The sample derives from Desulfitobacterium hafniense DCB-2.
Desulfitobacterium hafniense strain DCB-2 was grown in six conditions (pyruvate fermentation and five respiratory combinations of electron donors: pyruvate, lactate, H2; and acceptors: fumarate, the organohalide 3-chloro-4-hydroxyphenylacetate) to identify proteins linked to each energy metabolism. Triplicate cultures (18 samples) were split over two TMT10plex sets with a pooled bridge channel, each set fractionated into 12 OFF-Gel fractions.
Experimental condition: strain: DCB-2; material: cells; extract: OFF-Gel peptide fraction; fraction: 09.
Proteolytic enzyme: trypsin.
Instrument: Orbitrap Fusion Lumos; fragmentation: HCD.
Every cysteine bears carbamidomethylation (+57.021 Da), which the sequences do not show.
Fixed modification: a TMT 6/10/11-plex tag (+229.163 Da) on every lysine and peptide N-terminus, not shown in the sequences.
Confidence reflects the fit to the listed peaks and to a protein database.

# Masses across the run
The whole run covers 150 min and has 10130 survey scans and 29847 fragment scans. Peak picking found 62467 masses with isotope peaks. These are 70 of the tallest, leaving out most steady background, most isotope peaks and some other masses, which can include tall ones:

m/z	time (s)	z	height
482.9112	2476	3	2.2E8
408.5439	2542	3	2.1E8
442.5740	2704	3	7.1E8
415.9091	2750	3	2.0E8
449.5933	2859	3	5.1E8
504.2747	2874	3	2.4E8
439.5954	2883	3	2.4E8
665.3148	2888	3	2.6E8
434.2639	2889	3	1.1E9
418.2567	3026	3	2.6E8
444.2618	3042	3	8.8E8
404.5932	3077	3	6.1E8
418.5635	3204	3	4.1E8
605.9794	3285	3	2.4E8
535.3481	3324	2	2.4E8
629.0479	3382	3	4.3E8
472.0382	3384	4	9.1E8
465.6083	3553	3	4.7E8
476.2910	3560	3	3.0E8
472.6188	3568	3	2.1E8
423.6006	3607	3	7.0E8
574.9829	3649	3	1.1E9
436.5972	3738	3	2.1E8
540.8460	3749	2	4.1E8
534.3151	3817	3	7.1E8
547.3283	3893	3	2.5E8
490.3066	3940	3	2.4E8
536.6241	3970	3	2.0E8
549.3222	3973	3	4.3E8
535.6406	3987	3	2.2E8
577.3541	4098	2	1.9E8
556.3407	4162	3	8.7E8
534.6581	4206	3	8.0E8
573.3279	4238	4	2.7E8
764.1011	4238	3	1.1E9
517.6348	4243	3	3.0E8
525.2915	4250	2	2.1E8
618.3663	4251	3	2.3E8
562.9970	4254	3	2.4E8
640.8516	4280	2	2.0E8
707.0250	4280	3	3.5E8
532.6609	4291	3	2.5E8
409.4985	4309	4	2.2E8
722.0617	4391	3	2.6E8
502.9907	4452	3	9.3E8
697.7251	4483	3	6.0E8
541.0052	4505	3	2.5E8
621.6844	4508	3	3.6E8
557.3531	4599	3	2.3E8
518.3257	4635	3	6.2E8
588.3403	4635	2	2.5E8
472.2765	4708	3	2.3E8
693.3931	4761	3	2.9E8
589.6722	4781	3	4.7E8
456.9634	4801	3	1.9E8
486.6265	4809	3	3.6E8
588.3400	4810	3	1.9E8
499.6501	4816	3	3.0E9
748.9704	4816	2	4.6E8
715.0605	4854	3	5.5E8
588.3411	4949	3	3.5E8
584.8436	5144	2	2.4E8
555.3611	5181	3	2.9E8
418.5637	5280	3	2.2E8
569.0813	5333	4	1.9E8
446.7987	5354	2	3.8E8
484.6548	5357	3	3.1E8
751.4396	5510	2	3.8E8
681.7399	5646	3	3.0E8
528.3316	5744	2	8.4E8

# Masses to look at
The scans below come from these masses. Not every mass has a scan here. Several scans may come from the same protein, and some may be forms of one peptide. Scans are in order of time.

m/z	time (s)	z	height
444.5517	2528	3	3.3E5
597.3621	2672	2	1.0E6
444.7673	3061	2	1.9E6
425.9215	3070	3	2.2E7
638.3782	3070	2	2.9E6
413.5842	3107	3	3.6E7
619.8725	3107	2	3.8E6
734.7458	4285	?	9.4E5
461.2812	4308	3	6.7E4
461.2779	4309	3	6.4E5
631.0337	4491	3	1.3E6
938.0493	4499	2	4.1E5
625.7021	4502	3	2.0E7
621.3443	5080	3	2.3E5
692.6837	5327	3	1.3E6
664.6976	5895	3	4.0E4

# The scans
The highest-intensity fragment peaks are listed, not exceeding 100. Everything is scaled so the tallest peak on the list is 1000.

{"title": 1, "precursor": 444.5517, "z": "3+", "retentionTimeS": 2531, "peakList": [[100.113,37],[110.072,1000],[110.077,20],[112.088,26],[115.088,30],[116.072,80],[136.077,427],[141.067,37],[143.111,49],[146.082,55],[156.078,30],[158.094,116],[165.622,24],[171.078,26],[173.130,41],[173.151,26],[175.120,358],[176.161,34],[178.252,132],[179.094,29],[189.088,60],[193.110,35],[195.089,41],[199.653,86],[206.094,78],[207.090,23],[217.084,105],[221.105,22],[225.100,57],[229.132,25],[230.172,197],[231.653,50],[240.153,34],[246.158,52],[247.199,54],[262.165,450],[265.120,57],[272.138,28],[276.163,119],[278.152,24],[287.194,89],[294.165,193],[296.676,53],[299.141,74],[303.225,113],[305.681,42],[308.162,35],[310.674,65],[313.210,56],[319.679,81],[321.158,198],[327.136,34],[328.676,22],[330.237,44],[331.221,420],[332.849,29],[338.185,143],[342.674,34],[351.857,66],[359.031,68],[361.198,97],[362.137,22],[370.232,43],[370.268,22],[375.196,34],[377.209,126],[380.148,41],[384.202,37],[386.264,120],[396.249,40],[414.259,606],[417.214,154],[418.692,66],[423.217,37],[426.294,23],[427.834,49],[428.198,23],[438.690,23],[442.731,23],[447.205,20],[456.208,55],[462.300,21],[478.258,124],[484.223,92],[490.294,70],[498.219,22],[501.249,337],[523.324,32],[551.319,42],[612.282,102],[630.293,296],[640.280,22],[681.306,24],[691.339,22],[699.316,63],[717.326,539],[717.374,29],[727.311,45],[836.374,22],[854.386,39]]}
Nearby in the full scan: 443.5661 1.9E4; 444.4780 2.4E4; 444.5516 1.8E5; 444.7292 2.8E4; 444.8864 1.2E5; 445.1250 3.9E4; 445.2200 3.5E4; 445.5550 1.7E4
Fragment matches: [(175.120, "y1"), (338.185, "y2"), (501.249, "y3"), (630.293, "y4"), (717.326, "y5"), (854.386, "y6"), (331.221, "b1"), (478.258, "b2"), (308.162, "b3^2"), (158.094, "y1-NH3"), (321.158, "y2-NH3"), (484.223, "y3-NH3"), (612.282, "y4-H2O"), (699.316, "y5-H2O"), (836.374, "y6-H2O"), (418.692, "y6-H2O^2"), (414.259, "b2-CH4SO"), (551.319, "b3-CH4SO"), (342.674, "b4-H2O^2"), (303.225, "a1"), (423.217, "precursor-CH4SO^3"), (189.088, "int(SE-CO)"), (207.090, "int(HS-H2O)"), (217.084, "int(SE)"), (225.100, "int(HS)"), (299.141, "int(YY-CO)"), (327.136, "int(YY)"), (362.137, "int(SEY-H2O)"), (380.148, "int(SEY)"), (110.072, "imm(H)"), (112.088, "imm(R-NH3)"), (136.077, "imm(Y)"), (230.172, "whole tag")]
Best match: TM[Oxidation]HSEYYR
Conf.: 0.99
Close rivals: none
Source protein: S-adenosylmethionine:tRNA ribosyltransferase-isomerase (queA, B8FQV3)

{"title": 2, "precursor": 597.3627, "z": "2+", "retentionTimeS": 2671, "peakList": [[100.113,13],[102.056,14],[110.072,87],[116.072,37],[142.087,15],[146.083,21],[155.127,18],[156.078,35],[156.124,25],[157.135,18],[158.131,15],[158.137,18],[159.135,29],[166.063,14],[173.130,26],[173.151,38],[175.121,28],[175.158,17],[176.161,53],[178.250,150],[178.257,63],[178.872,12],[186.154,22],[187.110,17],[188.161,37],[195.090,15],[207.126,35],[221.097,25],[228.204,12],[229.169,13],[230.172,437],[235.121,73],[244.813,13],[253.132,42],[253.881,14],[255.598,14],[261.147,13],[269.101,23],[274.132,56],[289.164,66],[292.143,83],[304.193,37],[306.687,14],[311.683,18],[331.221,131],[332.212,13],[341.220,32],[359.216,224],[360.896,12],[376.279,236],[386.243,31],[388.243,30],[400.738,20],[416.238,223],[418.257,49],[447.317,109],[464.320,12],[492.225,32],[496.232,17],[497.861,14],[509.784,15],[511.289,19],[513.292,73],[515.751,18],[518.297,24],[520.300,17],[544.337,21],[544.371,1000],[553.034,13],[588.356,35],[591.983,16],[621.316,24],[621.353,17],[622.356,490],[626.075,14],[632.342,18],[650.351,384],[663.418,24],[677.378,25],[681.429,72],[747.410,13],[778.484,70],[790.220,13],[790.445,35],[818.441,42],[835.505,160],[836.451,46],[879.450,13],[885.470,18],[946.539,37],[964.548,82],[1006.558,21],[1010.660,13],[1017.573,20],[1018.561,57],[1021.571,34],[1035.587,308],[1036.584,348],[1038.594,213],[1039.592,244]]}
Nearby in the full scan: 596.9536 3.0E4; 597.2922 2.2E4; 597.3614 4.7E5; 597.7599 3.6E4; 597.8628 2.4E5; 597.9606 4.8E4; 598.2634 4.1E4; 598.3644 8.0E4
Fragment matches: [(376.279, "y1"), (447.317, "y2"), (544.371, "y3"), (681.429, "y4"), (341.220, "y4^2"), (778.484, "y5"), (835.505, "y6"), (418.257, "y6^2"), (359.216, "b1"), (416.238, "b2"), (513.292, "b3"), (650.351, "b4"), (747.410, "b5"), (818.441, "b6"), (663.418, "y4-H2O"), (632.342, "b4-H2O"), (331.221, "a1"), (388.243, "a2"), (622.356, "a4"), (790.445, "a6"), (588.356, "precursor-H2O^2"), (207.126, "int(PH-CO)"), (235.121, "int(PH)"), (292.143, "int(GPH)"), (102.056, "imm(E)"), (110.072, "imm(H)"), (230.172, "whole tag")]
Best match: EGPHPAK
Conf.: 0.99
Close rivals: none
Source protein: Ribosomal RNA small subunit methyltransferase H (rsmH, B8FT64)

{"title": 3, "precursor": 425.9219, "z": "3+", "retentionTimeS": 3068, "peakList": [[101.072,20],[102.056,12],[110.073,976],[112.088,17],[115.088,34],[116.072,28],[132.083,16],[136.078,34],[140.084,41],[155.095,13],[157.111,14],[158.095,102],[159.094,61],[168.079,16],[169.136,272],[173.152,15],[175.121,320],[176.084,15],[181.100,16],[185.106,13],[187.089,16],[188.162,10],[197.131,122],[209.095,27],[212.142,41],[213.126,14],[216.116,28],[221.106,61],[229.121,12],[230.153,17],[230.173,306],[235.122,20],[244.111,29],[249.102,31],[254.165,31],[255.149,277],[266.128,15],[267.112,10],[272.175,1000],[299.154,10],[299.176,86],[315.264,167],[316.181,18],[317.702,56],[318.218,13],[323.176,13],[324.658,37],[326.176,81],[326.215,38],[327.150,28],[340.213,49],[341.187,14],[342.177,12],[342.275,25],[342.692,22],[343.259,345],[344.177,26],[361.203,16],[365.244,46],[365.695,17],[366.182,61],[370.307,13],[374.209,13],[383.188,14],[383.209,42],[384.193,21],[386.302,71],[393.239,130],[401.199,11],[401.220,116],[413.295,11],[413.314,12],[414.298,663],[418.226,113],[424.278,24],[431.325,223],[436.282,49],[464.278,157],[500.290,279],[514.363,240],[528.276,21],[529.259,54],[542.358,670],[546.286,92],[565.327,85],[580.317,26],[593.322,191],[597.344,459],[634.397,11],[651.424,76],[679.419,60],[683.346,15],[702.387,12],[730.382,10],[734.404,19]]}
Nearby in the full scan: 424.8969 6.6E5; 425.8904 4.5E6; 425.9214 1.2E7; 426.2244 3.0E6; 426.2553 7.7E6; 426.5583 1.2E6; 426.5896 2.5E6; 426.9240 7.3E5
Fragment matches: [(175.121, "y1"), (272.175, "y2"), (401.220, "y3"), (500.290, "y4"), (597.344, "y5"), (299.176, "y5^2"), (734.404, "y6"), (343.259, "b1"), (414.298, "b2"), (542.358, "b3"), (679.419, "b4"), (340.213, "b4^2"), (157.111, "y1-H2O"), (158.095, "y1-NH3"), (254.165, "y2-H2O"), (255.149, "y2-NH3"), (383.209, "y3-H2O"), (384.193, "y3-NH3"), (580.317, "y5-NH3"), (315.264, "a1"), (386.302, "a2"), (514.363, "a3"), (651.424, "a4"), (169.136, "int(PV-CO)"), (197.131, "int(PV)"), (229.121, "int(VE)"), (235.122, "int(HP)"), (266.128, "int(QH)"), (326.176, "int(PVE)"), (101.072, "imm(Q)"), (102.056, "imm(E)"), (110.073, "imm(H)"), (112.088, "imm(R-NH3)"), (230.173, "whole tag")]
Best match: IAQHPVEPR
Conf.: 0.99
Close rivals: none
Source protein: S-adenosylmethionine:tRNA ribosyltransferase-isomerase (queA, B8FQV3)
Further peaks fit a co-eluting peptide: YAEHQGWR [z=3] - y2 361.203, y3 418.226, b2 464.278, y4 546.286, b3 593.322, y5 683.346, b4 730.382

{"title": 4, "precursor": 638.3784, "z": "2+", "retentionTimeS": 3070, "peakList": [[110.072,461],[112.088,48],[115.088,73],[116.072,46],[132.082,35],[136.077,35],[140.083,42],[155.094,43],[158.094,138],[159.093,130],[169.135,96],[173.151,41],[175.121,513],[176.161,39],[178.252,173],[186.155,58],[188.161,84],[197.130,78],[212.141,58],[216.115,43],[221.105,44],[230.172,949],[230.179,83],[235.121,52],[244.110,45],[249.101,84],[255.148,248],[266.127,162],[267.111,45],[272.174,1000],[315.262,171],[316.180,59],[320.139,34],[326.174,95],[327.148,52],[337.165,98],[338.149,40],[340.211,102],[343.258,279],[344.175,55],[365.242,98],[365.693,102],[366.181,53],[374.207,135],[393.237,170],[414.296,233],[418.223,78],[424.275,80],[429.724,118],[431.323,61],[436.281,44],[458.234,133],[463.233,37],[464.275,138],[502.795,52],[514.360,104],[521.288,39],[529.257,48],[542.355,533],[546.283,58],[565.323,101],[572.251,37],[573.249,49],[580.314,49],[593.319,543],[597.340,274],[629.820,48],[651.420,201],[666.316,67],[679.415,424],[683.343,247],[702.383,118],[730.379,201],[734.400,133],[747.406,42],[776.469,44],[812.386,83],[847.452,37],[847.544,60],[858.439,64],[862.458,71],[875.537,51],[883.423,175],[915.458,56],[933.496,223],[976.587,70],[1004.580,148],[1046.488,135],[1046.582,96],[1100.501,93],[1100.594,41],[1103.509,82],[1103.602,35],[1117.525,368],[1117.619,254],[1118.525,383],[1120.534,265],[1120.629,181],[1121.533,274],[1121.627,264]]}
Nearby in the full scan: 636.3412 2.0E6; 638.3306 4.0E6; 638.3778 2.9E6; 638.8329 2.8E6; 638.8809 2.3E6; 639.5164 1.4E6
The same neutral mass as scan 3, in a different charge state and at about the same time. Shared peaks include that scan's b2, b3, b4, b4^2, y1, y2, y5 and y6.
Fragment matches: [(175.121, "y1"), (272.174, "y2"), (597.340, "y5"), (734.400, "y6"), (862.458, "y7"), (933.496, "y8"), (343.258, "b1"), (414.296, "b2"), (542.355, "b3"), (679.415, "b4"), (340.211, "b4^2"), (776.469, "b5"), (875.537, "b6"), (1004.580, "b7"), (502.795, "b7^2"), (158.094, "y1-NH3"), (255.148, "y2-NH3"), (580.314, "y5-NH3"), (315.262, "a1"), (514.360, "a3"), (651.420, "a4"), (847.544, "a6"), (976.587, "a7"), (326.174, "int(PVE)"), (337.165, "int(AQH)"), (463.233, "int(HPVE)"), (110.072, "imm(H)"), (112.088, "imm(R-NH3)"), (230.172, "whole tag")]
Best match: IAQHPVEPR
Conf.: 0.99
Close rivals: none
Source protein: S-adenosylmethionine:tRNA ribosyltransferase-isomerase (queA, B8FQV3)
Further peaks fit a co-eluting peptide: YAEHQGWR [z=2] - y3 418.223, b2 464.275, y4 546.283, b3 593.319, y5 683.343, b4 730.379, y6 812.386, b5 858.439, y7 883.423, b6 915.458

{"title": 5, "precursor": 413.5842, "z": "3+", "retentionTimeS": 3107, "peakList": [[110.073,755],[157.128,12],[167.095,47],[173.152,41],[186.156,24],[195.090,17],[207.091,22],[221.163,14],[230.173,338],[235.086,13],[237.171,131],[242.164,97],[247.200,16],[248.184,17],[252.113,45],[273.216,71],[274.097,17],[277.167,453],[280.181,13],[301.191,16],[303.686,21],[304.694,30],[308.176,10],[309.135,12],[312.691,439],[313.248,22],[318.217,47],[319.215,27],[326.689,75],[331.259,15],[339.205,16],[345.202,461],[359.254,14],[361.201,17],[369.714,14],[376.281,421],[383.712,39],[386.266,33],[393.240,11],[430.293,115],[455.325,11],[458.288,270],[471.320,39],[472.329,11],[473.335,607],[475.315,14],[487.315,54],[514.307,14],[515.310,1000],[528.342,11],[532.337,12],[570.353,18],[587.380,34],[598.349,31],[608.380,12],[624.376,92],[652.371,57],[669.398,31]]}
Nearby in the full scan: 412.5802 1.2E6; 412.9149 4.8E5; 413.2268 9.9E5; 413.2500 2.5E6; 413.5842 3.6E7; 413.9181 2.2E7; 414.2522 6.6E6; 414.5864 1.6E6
Fragment matches: [(376.281, "y1"), (473.335, "y2"), (237.171, "y2^2"), (587.380, "y3"), (345.202, "b1"), (458.288, "b2"), (515.310, "b3"), (652.371, "b4"), (326.689, "b4^2"), (383.712, "b5^2"), (359.254, "y1-NH3"), (455.325, "y2-H2O"), (570.353, "y3-NH3"), (430.293, "a2"), (487.315, "a3"), (624.376, "a4"), (167.095, "int(GH-CO)"), (195.090, "int(GH)"), (252.113, "int(HN)"), (308.176, "int(LGH)"), (309.135, "int(GHN)"), (110.073, "imm(H)"), (230.173, "whole tag")]
Best match: DLGHNPK
Conf.: 0.99
Close rivals: none
Source protein: NAD-dependent epimerase/dehydratase (Dhaf_0893, B8FY69)

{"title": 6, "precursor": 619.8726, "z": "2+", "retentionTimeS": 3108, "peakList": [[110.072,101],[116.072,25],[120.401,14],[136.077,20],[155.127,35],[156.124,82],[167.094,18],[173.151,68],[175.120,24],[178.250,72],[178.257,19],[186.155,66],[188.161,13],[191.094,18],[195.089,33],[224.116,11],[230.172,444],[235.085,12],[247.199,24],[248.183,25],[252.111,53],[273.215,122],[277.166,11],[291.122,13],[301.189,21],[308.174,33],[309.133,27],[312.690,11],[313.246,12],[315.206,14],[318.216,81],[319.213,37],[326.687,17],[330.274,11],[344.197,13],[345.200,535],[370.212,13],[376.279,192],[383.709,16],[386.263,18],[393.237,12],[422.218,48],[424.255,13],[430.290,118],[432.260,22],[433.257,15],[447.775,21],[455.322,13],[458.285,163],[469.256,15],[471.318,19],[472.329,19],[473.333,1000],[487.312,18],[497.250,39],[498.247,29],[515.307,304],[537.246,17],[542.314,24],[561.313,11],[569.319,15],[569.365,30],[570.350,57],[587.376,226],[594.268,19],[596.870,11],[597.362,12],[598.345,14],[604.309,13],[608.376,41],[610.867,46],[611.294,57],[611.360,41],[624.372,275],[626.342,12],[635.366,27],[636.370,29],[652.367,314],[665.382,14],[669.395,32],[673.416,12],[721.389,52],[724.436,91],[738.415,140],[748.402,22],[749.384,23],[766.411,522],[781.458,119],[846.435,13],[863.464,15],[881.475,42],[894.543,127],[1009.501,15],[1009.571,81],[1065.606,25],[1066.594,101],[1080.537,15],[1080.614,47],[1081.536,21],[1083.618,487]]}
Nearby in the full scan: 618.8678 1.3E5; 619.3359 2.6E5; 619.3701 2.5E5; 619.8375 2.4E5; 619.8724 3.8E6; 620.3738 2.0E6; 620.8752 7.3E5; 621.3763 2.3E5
Same neutral mass as scan 5, at another charge and at about the same time. The peaks in common include that scan's b2, b3, b4, b4^2, b5^2, y1, y2 and y3.
Fragment matches: [(376.279, "y1"), (473.333, "y2"), (587.376, "y3"), (724.436, "y4"), (781.458, "y5"), (894.543, "y6"), (447.775, "y6^2"), (345.200, "b1"), (458.285, "b2"), (515.307, "b3"), (652.367, "b4"), (326.687, "b4^2"), (766.411, "b5"), (383.709, "b5^2"), (863.464, "b6"), (455.322, "y2-H2O"), (569.365, "y3-H2O"), (570.350, "y3-NH3"), (748.402, "b5-H2O"), (749.384, "b5-NH3"), (846.435, "b6-NH3"), (430.290, "a2"), (487.312, "a3"), (624.372, "a4"), (738.415, "a5"), (610.867, "precursor-H2O^2"), (611.360, "precursor-NH3^2"), (167.094, "int(GH-CO)"), (195.089, "int(GH)"), (224.116, "int(HN-CO)"), (252.111, "int(HN)"), (308.174, "int(LGH)"), (309.133, "int(GHN)"), (422.218, "int(LGHN)"), (110.072, "imm(H)"), (230.172, "whole tag")]
Best match: DLGHNPK
Conf.: 0.99
Close rivals: none
Source protein: NAD-dependent epimerase/dehydratase (Dhaf_0893, B8FY69)

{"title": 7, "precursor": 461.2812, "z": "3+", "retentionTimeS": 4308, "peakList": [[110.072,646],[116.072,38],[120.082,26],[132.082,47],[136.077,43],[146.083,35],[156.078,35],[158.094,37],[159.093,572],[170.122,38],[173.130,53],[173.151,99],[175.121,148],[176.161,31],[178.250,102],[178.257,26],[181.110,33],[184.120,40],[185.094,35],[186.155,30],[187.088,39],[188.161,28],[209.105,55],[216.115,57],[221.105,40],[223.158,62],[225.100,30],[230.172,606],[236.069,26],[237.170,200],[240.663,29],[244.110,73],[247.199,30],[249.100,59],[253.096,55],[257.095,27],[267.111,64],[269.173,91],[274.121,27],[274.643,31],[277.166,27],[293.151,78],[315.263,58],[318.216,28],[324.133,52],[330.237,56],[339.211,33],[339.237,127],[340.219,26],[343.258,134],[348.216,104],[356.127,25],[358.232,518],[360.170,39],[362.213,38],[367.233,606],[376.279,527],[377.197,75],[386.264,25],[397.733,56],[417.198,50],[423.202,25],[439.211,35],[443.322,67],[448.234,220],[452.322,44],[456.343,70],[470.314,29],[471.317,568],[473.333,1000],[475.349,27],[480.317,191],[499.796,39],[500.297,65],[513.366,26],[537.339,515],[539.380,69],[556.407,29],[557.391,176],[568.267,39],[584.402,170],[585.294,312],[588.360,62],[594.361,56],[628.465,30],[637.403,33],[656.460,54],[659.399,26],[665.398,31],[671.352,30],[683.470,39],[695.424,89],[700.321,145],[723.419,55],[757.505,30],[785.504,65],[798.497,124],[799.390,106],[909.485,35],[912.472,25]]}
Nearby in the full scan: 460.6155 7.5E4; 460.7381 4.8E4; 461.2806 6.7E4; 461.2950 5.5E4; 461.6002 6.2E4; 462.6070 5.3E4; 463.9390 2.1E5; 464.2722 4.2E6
Fragment matches: [(376.279, "y1"), (473.333, "y2"), (237.170, "y2^2"), (588.360, "y3"), (659.399, "y4"), (367.233, "b1"), (184.120, "b1^2"), (480.317, "b2"), (240.663, "b2^2"), (537.339, "b3"), (269.173, "b3^2"), (723.419, "b4"), (362.213, "b4^2"), (397.733, "b5^2"), (909.485, "b6"), (339.237, "a1"), (452.322, "a2"), (695.424, "a4"), (216.115, "int(GW-CO)"), (244.110, "int(GW)"), (110.072, "imm(H)"), (159.093, "imm(W)"), (230.172, "whole tag")]
Best match: HLGWADPK
Conf.: 0.90
Close rivals: none
Source protein: Glycosyltransferase 2-like domain-containing protein (Dhaf_0542, B8FUW3)

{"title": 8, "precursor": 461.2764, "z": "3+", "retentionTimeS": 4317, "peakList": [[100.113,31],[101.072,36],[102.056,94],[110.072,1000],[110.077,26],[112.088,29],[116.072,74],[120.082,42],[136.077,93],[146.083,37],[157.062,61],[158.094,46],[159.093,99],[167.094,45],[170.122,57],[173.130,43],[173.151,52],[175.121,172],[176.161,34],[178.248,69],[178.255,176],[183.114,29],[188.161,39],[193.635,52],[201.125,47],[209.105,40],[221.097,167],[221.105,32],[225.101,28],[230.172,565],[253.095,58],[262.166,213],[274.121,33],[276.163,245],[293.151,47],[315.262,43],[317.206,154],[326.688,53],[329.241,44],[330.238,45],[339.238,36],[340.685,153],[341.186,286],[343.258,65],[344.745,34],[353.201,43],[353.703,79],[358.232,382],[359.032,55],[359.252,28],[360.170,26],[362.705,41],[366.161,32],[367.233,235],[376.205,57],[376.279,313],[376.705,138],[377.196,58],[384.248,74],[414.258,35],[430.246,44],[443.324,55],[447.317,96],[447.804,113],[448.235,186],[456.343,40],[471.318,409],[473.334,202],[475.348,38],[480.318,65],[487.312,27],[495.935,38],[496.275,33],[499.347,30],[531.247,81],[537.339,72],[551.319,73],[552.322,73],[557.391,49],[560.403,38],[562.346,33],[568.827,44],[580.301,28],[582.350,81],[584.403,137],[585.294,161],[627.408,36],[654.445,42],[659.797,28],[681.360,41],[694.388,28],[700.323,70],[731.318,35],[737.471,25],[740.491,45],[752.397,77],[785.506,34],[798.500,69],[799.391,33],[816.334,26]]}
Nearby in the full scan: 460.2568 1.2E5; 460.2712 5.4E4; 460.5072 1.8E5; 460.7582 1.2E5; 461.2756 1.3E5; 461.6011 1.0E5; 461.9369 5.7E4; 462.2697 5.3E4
Fragment matches: [(376.279, "y1"), (473.334, "y2"), (367.233, "b1"), (480.318, "b2"), (537.339, "b3"), (359.252, "y1-NH3"), (339.238, "a1"), (110.072, "imm(H)"), (159.093, "imm(W)"), (230.172, "whole tag")]
Best match: HLGWADPK
Conf.: 0.40
Close rivals: none
Source protein: Glycosyltransferase 2-like domain-containing protein (Dhaf_0542, B8FUW3), if the peptide is right

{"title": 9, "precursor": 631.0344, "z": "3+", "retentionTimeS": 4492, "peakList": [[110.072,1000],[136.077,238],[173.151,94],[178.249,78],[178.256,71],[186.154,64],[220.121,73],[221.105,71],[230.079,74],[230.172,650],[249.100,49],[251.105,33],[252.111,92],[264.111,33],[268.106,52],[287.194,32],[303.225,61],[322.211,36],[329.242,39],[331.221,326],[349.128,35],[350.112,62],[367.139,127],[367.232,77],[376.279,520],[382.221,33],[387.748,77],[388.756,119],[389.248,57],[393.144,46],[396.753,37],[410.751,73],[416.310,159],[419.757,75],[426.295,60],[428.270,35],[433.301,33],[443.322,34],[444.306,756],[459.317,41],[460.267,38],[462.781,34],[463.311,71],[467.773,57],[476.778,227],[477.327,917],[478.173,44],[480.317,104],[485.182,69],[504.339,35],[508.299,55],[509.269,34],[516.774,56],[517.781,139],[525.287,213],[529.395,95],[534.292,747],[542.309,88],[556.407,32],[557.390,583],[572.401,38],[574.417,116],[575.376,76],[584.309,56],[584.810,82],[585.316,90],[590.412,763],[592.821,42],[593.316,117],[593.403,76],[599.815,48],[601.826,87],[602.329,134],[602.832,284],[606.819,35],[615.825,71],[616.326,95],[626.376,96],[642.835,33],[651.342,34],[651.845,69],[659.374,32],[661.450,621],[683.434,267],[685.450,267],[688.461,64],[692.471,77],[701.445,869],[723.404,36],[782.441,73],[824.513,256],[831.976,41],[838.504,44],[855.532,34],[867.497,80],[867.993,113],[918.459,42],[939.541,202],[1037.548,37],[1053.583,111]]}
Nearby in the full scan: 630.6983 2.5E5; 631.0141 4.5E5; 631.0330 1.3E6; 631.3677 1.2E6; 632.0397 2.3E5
Fragment matches: [(376.279, "y1"), (477.327, "y2"), (590.412, "y3"), (661.450, "y4"), (824.513, "y5"), (939.541, "y6"), (1053.583, "y7"), (331.221, "b1"), (444.306, "b2"), (557.390, "b3"), (685.450, "b4"), (838.504, "b5"), (419.757, "b5^2"), (476.778, "b6^2"), (534.292, "b7^2"), (615.825, "b8^2"), (651.342, "b9^2"), (459.317, "y2-H2O"), (572.401, "y3-H2O"), (287.194, "y3-NH3^2"), (426.295, "b2-H2O"), (410.751, "b5-H2O^2"), (467.773, "b6-H2O^2"), (525.287, "b7-H2O^2"), (606.819, "b8-H2O^2"), (642.835, "b9-NH3^2"), (303.225, "a1"), (416.310, "a2"), (529.395, "a3"), (230.079, "int(ND)"), (268.106, "int(H[Oxidation]N)"), (393.144, "int(NDY)"), (110.072, "imm(H)"), (136.077, "imm(Y)"), (230.172, "whole tag"), (616.326, "b8^2 isotope")]
Best match: TIIQH[Oxidation]NDYALTK
Conf.: 0.65
Close rivals: none
Source protein: NAD-dependent epimerase/dehydratase (Dhaf_0893, B8FY69), if the peptide is right

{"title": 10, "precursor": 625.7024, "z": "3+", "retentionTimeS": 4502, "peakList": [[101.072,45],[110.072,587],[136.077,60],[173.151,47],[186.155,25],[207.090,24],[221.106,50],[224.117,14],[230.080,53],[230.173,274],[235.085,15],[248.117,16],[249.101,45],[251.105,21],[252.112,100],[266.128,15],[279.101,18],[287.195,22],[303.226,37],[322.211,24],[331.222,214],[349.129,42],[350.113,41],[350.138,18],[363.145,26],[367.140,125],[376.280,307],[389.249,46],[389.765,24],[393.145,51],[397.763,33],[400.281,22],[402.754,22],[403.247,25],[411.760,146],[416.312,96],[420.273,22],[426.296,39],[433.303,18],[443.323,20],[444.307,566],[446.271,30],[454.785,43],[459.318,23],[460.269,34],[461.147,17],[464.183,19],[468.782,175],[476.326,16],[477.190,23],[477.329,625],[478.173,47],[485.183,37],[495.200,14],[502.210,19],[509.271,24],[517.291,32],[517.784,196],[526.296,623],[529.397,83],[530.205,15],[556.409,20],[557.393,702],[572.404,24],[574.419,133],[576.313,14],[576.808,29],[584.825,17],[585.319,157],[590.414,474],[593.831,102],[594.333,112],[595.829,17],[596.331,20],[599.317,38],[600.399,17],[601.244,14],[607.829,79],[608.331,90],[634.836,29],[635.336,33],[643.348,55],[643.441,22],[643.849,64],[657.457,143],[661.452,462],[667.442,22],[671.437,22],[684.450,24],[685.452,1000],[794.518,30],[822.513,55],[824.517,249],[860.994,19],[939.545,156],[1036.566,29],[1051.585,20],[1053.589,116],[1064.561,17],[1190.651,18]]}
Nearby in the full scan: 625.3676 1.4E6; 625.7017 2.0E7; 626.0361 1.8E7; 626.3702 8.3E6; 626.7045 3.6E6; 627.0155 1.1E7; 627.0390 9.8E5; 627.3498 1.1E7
Fragment matches: [(376.280, "y1"), (477.329, "y2"), (590.414, "y3"), (661.452, "y4"), (824.517, "y5"), (939.545, "y6"), (1053.589, "y7"), (1190.651, "y8"), (595.829, "y8^2"), (331.222, "b1"), (444.307, "b2"), (557.393, "b3"), (685.452, "b4"), (822.513, "b5"), (411.760, "b5^2"), (468.782, "b6^2"), (1051.585, "b7"), (526.296, "b7^2"), (607.829, "b8^2"), (643.348, "b9^2"), (459.318, "y2-H2O"), (572.404, "y3-H2O"), (287.195, "y3-NH3^2"), (643.441, "y4-H2O"), (1036.566, "y7-NH3"), (426.296, "b2-H2O"), (667.442, "b4-H2O"), (402.754, "b5-H2O^2"), (403.247, "b5-NH3^2"), (460.269, "b6-NH3^2"), (517.291, "b7-H2O^2"), (517.784, "b7-NH3^2"), (599.317, "b8-NH3^2"), (634.836, "b9-NH3^2"), (303.226, "a1"), (416.312, "a2"), (529.397, "a3"), (657.457, "a4"), (794.518, "a5"), (224.117, "int(HN-CO)"), (230.080, "int(ND)"), (251.105, "int(DY-CO)"), (252.112, "int(HN)"), (266.128, "int(QH)"), (279.101, "int(DY)"), (350.138, "int(DYA)"), (367.140, "int(HND)"), (393.145, "int(NDY)"), (464.183, "int(NDYA)"), (495.200, "int(QHND)"), (530.205, "int(HNDY)"), (101.072, "imm(Q)"), (110.072, "imm(H)"), (136.077, "imm(Y)"), (230.173, "whole tag"), (596.331, "y8^2 isotope"), (608.331, "b8^2 isotope"), (635.336, "b9-NH3^2 isotope"), (643.849, "b9^2 isotope")]
Best match: TIIQHNDYALTK
Conf.: 0.99
Close rivals: none
Source protein: NAD-dependent epimerase/dehydratase (Dhaf_0893, B8FY69)

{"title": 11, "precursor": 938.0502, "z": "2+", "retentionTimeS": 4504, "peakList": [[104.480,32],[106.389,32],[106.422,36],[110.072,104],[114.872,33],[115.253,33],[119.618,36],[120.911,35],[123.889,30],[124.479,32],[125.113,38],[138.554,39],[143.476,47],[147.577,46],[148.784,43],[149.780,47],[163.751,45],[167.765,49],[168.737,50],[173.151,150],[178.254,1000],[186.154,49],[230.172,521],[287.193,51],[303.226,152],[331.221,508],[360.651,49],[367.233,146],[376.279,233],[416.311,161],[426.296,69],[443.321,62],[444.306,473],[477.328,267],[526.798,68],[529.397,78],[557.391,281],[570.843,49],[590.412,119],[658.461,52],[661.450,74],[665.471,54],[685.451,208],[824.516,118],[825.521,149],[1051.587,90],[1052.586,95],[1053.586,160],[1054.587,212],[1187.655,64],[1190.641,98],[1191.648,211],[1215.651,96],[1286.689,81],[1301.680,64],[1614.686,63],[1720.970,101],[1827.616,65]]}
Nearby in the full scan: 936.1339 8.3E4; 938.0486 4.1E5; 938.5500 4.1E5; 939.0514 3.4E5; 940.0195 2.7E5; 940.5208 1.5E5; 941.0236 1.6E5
Same neutral mass as scan 10, at another charge and at about the same time. The peaks in common include scan 10's b7, y1, y2, y3, y4, y5, y7 and y8.
Fragment matches: [(376.279, "y1"), (477.328, "y2"), (590.412, "y3"), (661.450, "y4"), (824.516, "y5"), (1053.586, "y7"), (1190.641, "y8"), (331.221, "b1"), (444.306, "b2"), (557.391, "b3"), (685.451, "b4"), (1051.587, "b7"), (1301.680, "y9-NH3"), (426.296, "b2-H2O"), (303.226, "a1"), (416.311, "a2"), (529.397, "a3"), (110.072, "imm(H)"), (230.172, "whole tag"), (1052.586, "b7 isotope")]
Best match: TIIQHNDYALTK
Conf.: 0.99
Close rivals: none
Source protein: NAD-dependent epimerase/dehydratase (Dhaf_0893, B8FY69)

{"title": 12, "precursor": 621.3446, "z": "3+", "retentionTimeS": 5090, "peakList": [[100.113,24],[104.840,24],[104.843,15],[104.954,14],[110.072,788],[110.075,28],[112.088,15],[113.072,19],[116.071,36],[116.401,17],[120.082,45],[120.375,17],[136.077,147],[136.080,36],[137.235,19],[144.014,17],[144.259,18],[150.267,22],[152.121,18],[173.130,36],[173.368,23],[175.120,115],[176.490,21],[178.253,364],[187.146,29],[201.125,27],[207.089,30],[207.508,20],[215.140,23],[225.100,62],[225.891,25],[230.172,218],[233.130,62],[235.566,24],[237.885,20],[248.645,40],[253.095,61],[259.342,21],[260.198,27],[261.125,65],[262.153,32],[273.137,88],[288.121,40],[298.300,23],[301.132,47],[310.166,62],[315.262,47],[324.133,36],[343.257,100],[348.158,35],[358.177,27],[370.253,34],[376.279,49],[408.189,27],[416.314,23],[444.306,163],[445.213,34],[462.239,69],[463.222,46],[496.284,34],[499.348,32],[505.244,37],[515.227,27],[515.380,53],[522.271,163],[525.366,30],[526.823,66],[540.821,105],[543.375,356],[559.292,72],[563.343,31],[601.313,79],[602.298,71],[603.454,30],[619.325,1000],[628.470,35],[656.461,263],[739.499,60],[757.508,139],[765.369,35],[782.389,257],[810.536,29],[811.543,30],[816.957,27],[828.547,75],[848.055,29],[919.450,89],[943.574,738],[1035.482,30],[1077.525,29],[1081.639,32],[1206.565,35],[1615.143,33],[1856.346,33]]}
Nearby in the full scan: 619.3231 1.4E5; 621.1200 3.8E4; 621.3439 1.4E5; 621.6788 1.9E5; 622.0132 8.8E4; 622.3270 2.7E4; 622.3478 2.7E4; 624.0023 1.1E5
Fragment matches: [(175.120, "y1"), (262.153, "y2"), (522.271, "y4"), (619.325, "y5"), (310.166, "y5^2"), (782.389, "y6"), (919.450, "y7"), (1206.565, "y10"), (343.257, "b1"), (444.306, "b2"), (543.375, "b3"), (656.461, "b4"), (757.508, "b5"), (828.547, "b6"), (943.574, "b7"), (540.821, "b8^2"), (408.189, "y3-NH3"), (505.244, "y4-NH3"), (601.313, "y5-H2O"), (602.298, "y5-NH3"), (765.369, "y6-NH3"), (525.366, "b3-H2O"), (739.499, "b5-H2O"), (810.536, "b6-H2O"), (315.262, "a1"), (416.314, "a2"), (515.380, "a3"), (173.130, "int(TV-CO)"), (187.146, "int(LT-CO)"), (201.125, "int(TV)"), (215.140, "int(LT)"), (225.100, "int(DH-CO)"), (233.130, "int(YP-CO)"), (253.095, "int(DH)"), (261.125, "int(YP)"), (273.137, "int(HY-CO)"), (288.121, "int(TAD)"), (301.132, "int(HY)"), (324.133, "int(ADH)"), (348.158, "int(PYS)"), (358.177, "int(YPP)"), (445.213, "int(PPYS)"), (110.072, "imm(H)"), (112.088, "imm(R-NH3)"), (136.077, "imm(Y)"), (230.172, "whole tag")]
Best match: ITVLTADHYPPYSR
Conf.: 0.99
Close rivals: none
Source protein: FAD-dependent pyridine nucleotide-disulphide oxidoreductase (Dhaf_0883, B8FX60)

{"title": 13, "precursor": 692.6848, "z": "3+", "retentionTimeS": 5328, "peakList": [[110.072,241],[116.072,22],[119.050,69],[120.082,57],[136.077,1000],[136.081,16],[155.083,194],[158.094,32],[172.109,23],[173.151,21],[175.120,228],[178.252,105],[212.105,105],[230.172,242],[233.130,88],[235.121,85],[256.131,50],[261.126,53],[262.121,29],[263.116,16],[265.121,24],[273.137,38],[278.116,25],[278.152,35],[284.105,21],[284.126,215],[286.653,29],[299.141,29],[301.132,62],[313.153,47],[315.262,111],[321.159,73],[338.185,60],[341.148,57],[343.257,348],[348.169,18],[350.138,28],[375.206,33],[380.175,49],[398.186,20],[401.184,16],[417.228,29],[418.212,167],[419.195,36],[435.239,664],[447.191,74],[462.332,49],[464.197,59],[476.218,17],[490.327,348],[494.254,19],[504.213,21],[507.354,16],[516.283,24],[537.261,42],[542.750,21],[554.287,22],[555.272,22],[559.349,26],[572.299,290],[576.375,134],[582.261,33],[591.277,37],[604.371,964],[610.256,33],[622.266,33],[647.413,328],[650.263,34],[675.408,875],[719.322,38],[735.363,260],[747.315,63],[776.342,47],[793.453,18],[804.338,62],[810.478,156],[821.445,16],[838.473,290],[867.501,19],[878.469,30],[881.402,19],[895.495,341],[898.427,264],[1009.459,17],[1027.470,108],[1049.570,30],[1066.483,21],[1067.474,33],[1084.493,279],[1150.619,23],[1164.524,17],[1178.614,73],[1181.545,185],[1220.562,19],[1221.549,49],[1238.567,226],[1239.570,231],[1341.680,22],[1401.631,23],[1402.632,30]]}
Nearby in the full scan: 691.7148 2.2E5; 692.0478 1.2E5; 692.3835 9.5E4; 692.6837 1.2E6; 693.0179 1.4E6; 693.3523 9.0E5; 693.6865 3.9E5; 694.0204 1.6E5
Fragment matches: [(175.120, "y1"), (338.185, "y2"), (435.239, "y3"), (572.299, "y4"), (286.653, "y4^2"), (735.363, "y5"), (898.427, "y6"), (1027.470, "y7"), (1084.493, "y8"), (542.750, "y8^2"), (1181.545, "y9"), (591.277, "y9^2"), (1238.567, "y10"), (1401.631, "y11"), (343.257, "b1"), (490.327, "b2"), (604.371, "b3"), (675.408, "b4"), (838.473, "b5"), (895.495, "b6"), (1049.570, "b8"), (1178.614, "b9"), (1341.680, "b10"), (158.094, "y1-NH3"), (321.159, "y2-NH3"), (417.228, "y3-H2O"), (418.212, "y3-NH3"), (554.287, "y4-H2O"), (555.272, "y4-NH3"), (881.402, "y6-NH3"), (1009.459, "y7-H2O"), (1066.483, "y8-H2O"), (1067.474, "y8-NH3"), (1164.524, "y9-NH3"), (1220.562, "y10-H2O"), (1221.549, "y10-NH3"), (821.445, "b5-NH3"), (878.469, "b6-NH3"), (315.262, "a1"), (462.332, "a2"), (576.375, "a3"), (647.413, "a4"), (810.478, "a5"), (867.501, "a6"), (1150.619, "a9"), (155.083, "int(GP)"), (212.105, "int(GPG)"), (233.130, "int(PY-CO)"), (235.121, "int(HP)"), (261.126, "int(PY)"), (262.121, "int(FN)"), (273.137, "int(YH-CO)"), (284.126, "int(PGE)"), (301.132, "int(YH)"), (341.148, "int(GPGE)"), (350.138, "int(GEY)"), (398.186, "int(YHP)"), (447.191, "int(PGEY)"), (464.197, "int(YYH)"), (610.256, "int(PGEYY)"), (747.315, "int(PGEYYH)"), (110.072, "imm(H)"), (120.082, "imm(F)"), (136.077, "imm(Y)"), (230.172, "whole tag"), (1239.570, "y10 isotope"), (1402.632, "y11 isotope")]
Best match: LFNAYGPGEYYHPYR
Conf.: 0.99
Close rivals: none
Source protein: NAD-dependent epimerase/dehydratase (Dhaf_0893, B8FY69)

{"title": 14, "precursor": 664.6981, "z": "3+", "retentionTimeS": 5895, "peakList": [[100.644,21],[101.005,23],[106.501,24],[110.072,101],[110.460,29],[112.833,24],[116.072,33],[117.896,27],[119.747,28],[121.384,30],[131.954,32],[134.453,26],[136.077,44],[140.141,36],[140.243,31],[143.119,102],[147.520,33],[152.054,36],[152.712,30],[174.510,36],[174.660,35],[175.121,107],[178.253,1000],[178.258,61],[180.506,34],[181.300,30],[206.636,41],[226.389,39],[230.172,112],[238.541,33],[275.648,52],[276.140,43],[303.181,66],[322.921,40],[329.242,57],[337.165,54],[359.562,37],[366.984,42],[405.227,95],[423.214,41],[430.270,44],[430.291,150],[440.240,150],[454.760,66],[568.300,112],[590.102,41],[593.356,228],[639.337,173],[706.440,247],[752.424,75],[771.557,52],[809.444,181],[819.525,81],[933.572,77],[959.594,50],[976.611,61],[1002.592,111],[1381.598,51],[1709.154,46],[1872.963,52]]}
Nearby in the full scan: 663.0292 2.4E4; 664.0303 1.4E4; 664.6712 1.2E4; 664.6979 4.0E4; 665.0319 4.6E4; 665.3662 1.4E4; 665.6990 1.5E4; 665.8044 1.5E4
Fragment matches: none
Best match: unassigned

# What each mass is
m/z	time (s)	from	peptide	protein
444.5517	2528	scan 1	TM[Oxidation]HSEYYR	queA
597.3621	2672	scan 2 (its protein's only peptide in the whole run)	EGPHPAK	rsmH (rests on one peptide)
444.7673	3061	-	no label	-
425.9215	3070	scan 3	IAQHPVEPR	queA
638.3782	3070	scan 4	IAQHPVEPR	queA
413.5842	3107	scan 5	DLGHNPK	NAD-dependent epimerase/dehydratase (B8FY69)
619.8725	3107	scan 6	DLGHNPK	NAD-dependent epimerase/dehydratase (B8FY69)
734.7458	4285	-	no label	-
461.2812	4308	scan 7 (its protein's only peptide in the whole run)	HLGWADPK	Glycosyltransferase 2-like domain-containing protein (B8FUW3) (rests on one peptide)
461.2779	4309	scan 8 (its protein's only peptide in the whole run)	HLGWADPK (only a guess)	Glycosyltransferase 2-like domain-containing protein (B8FUW3), if the peptide is right (rests on one peptide)
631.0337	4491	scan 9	TIIQH[Oxidation]NDYALTK (uncertain)	NAD-dependent epimerase/dehydratase (B8FY69), if the peptide is right
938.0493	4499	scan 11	TIIQHNDYALTK	NAD-dependent epimerase/dehydratase (B8FY69)
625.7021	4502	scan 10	TIIQHNDYALTK	NAD-dependent epimerase/dehydratase (B8FY69)
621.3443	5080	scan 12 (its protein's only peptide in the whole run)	ITVLTADHYPPYSR	FAD-dependent pyridine nucleotide-disulphide oxidoreductase (B8FX60) (rests on one peptide)
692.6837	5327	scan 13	LFNAYGPGEYYHPYR	NAD-dependent epimerase/dehydratase (B8FY69)
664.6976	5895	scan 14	no label	-

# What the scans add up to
- Scans 1, 3 and 4: 2 peptides of S-adenosylmethionine:tRNA ribosyltransferase-isomerase (queA, B8FQV3). These scans cover residues 15-23 and 223-230 of its 341 residues.
- Scans 5, 6, 10, 11 and 13: 3 peptides of NAD-dependent epimerase/dehydratase (Dhaf_0893, B8FY69). These scans cover residues 130-141, 164-178 and 278-284 of its 306 residues. Scan 9 may belong here too.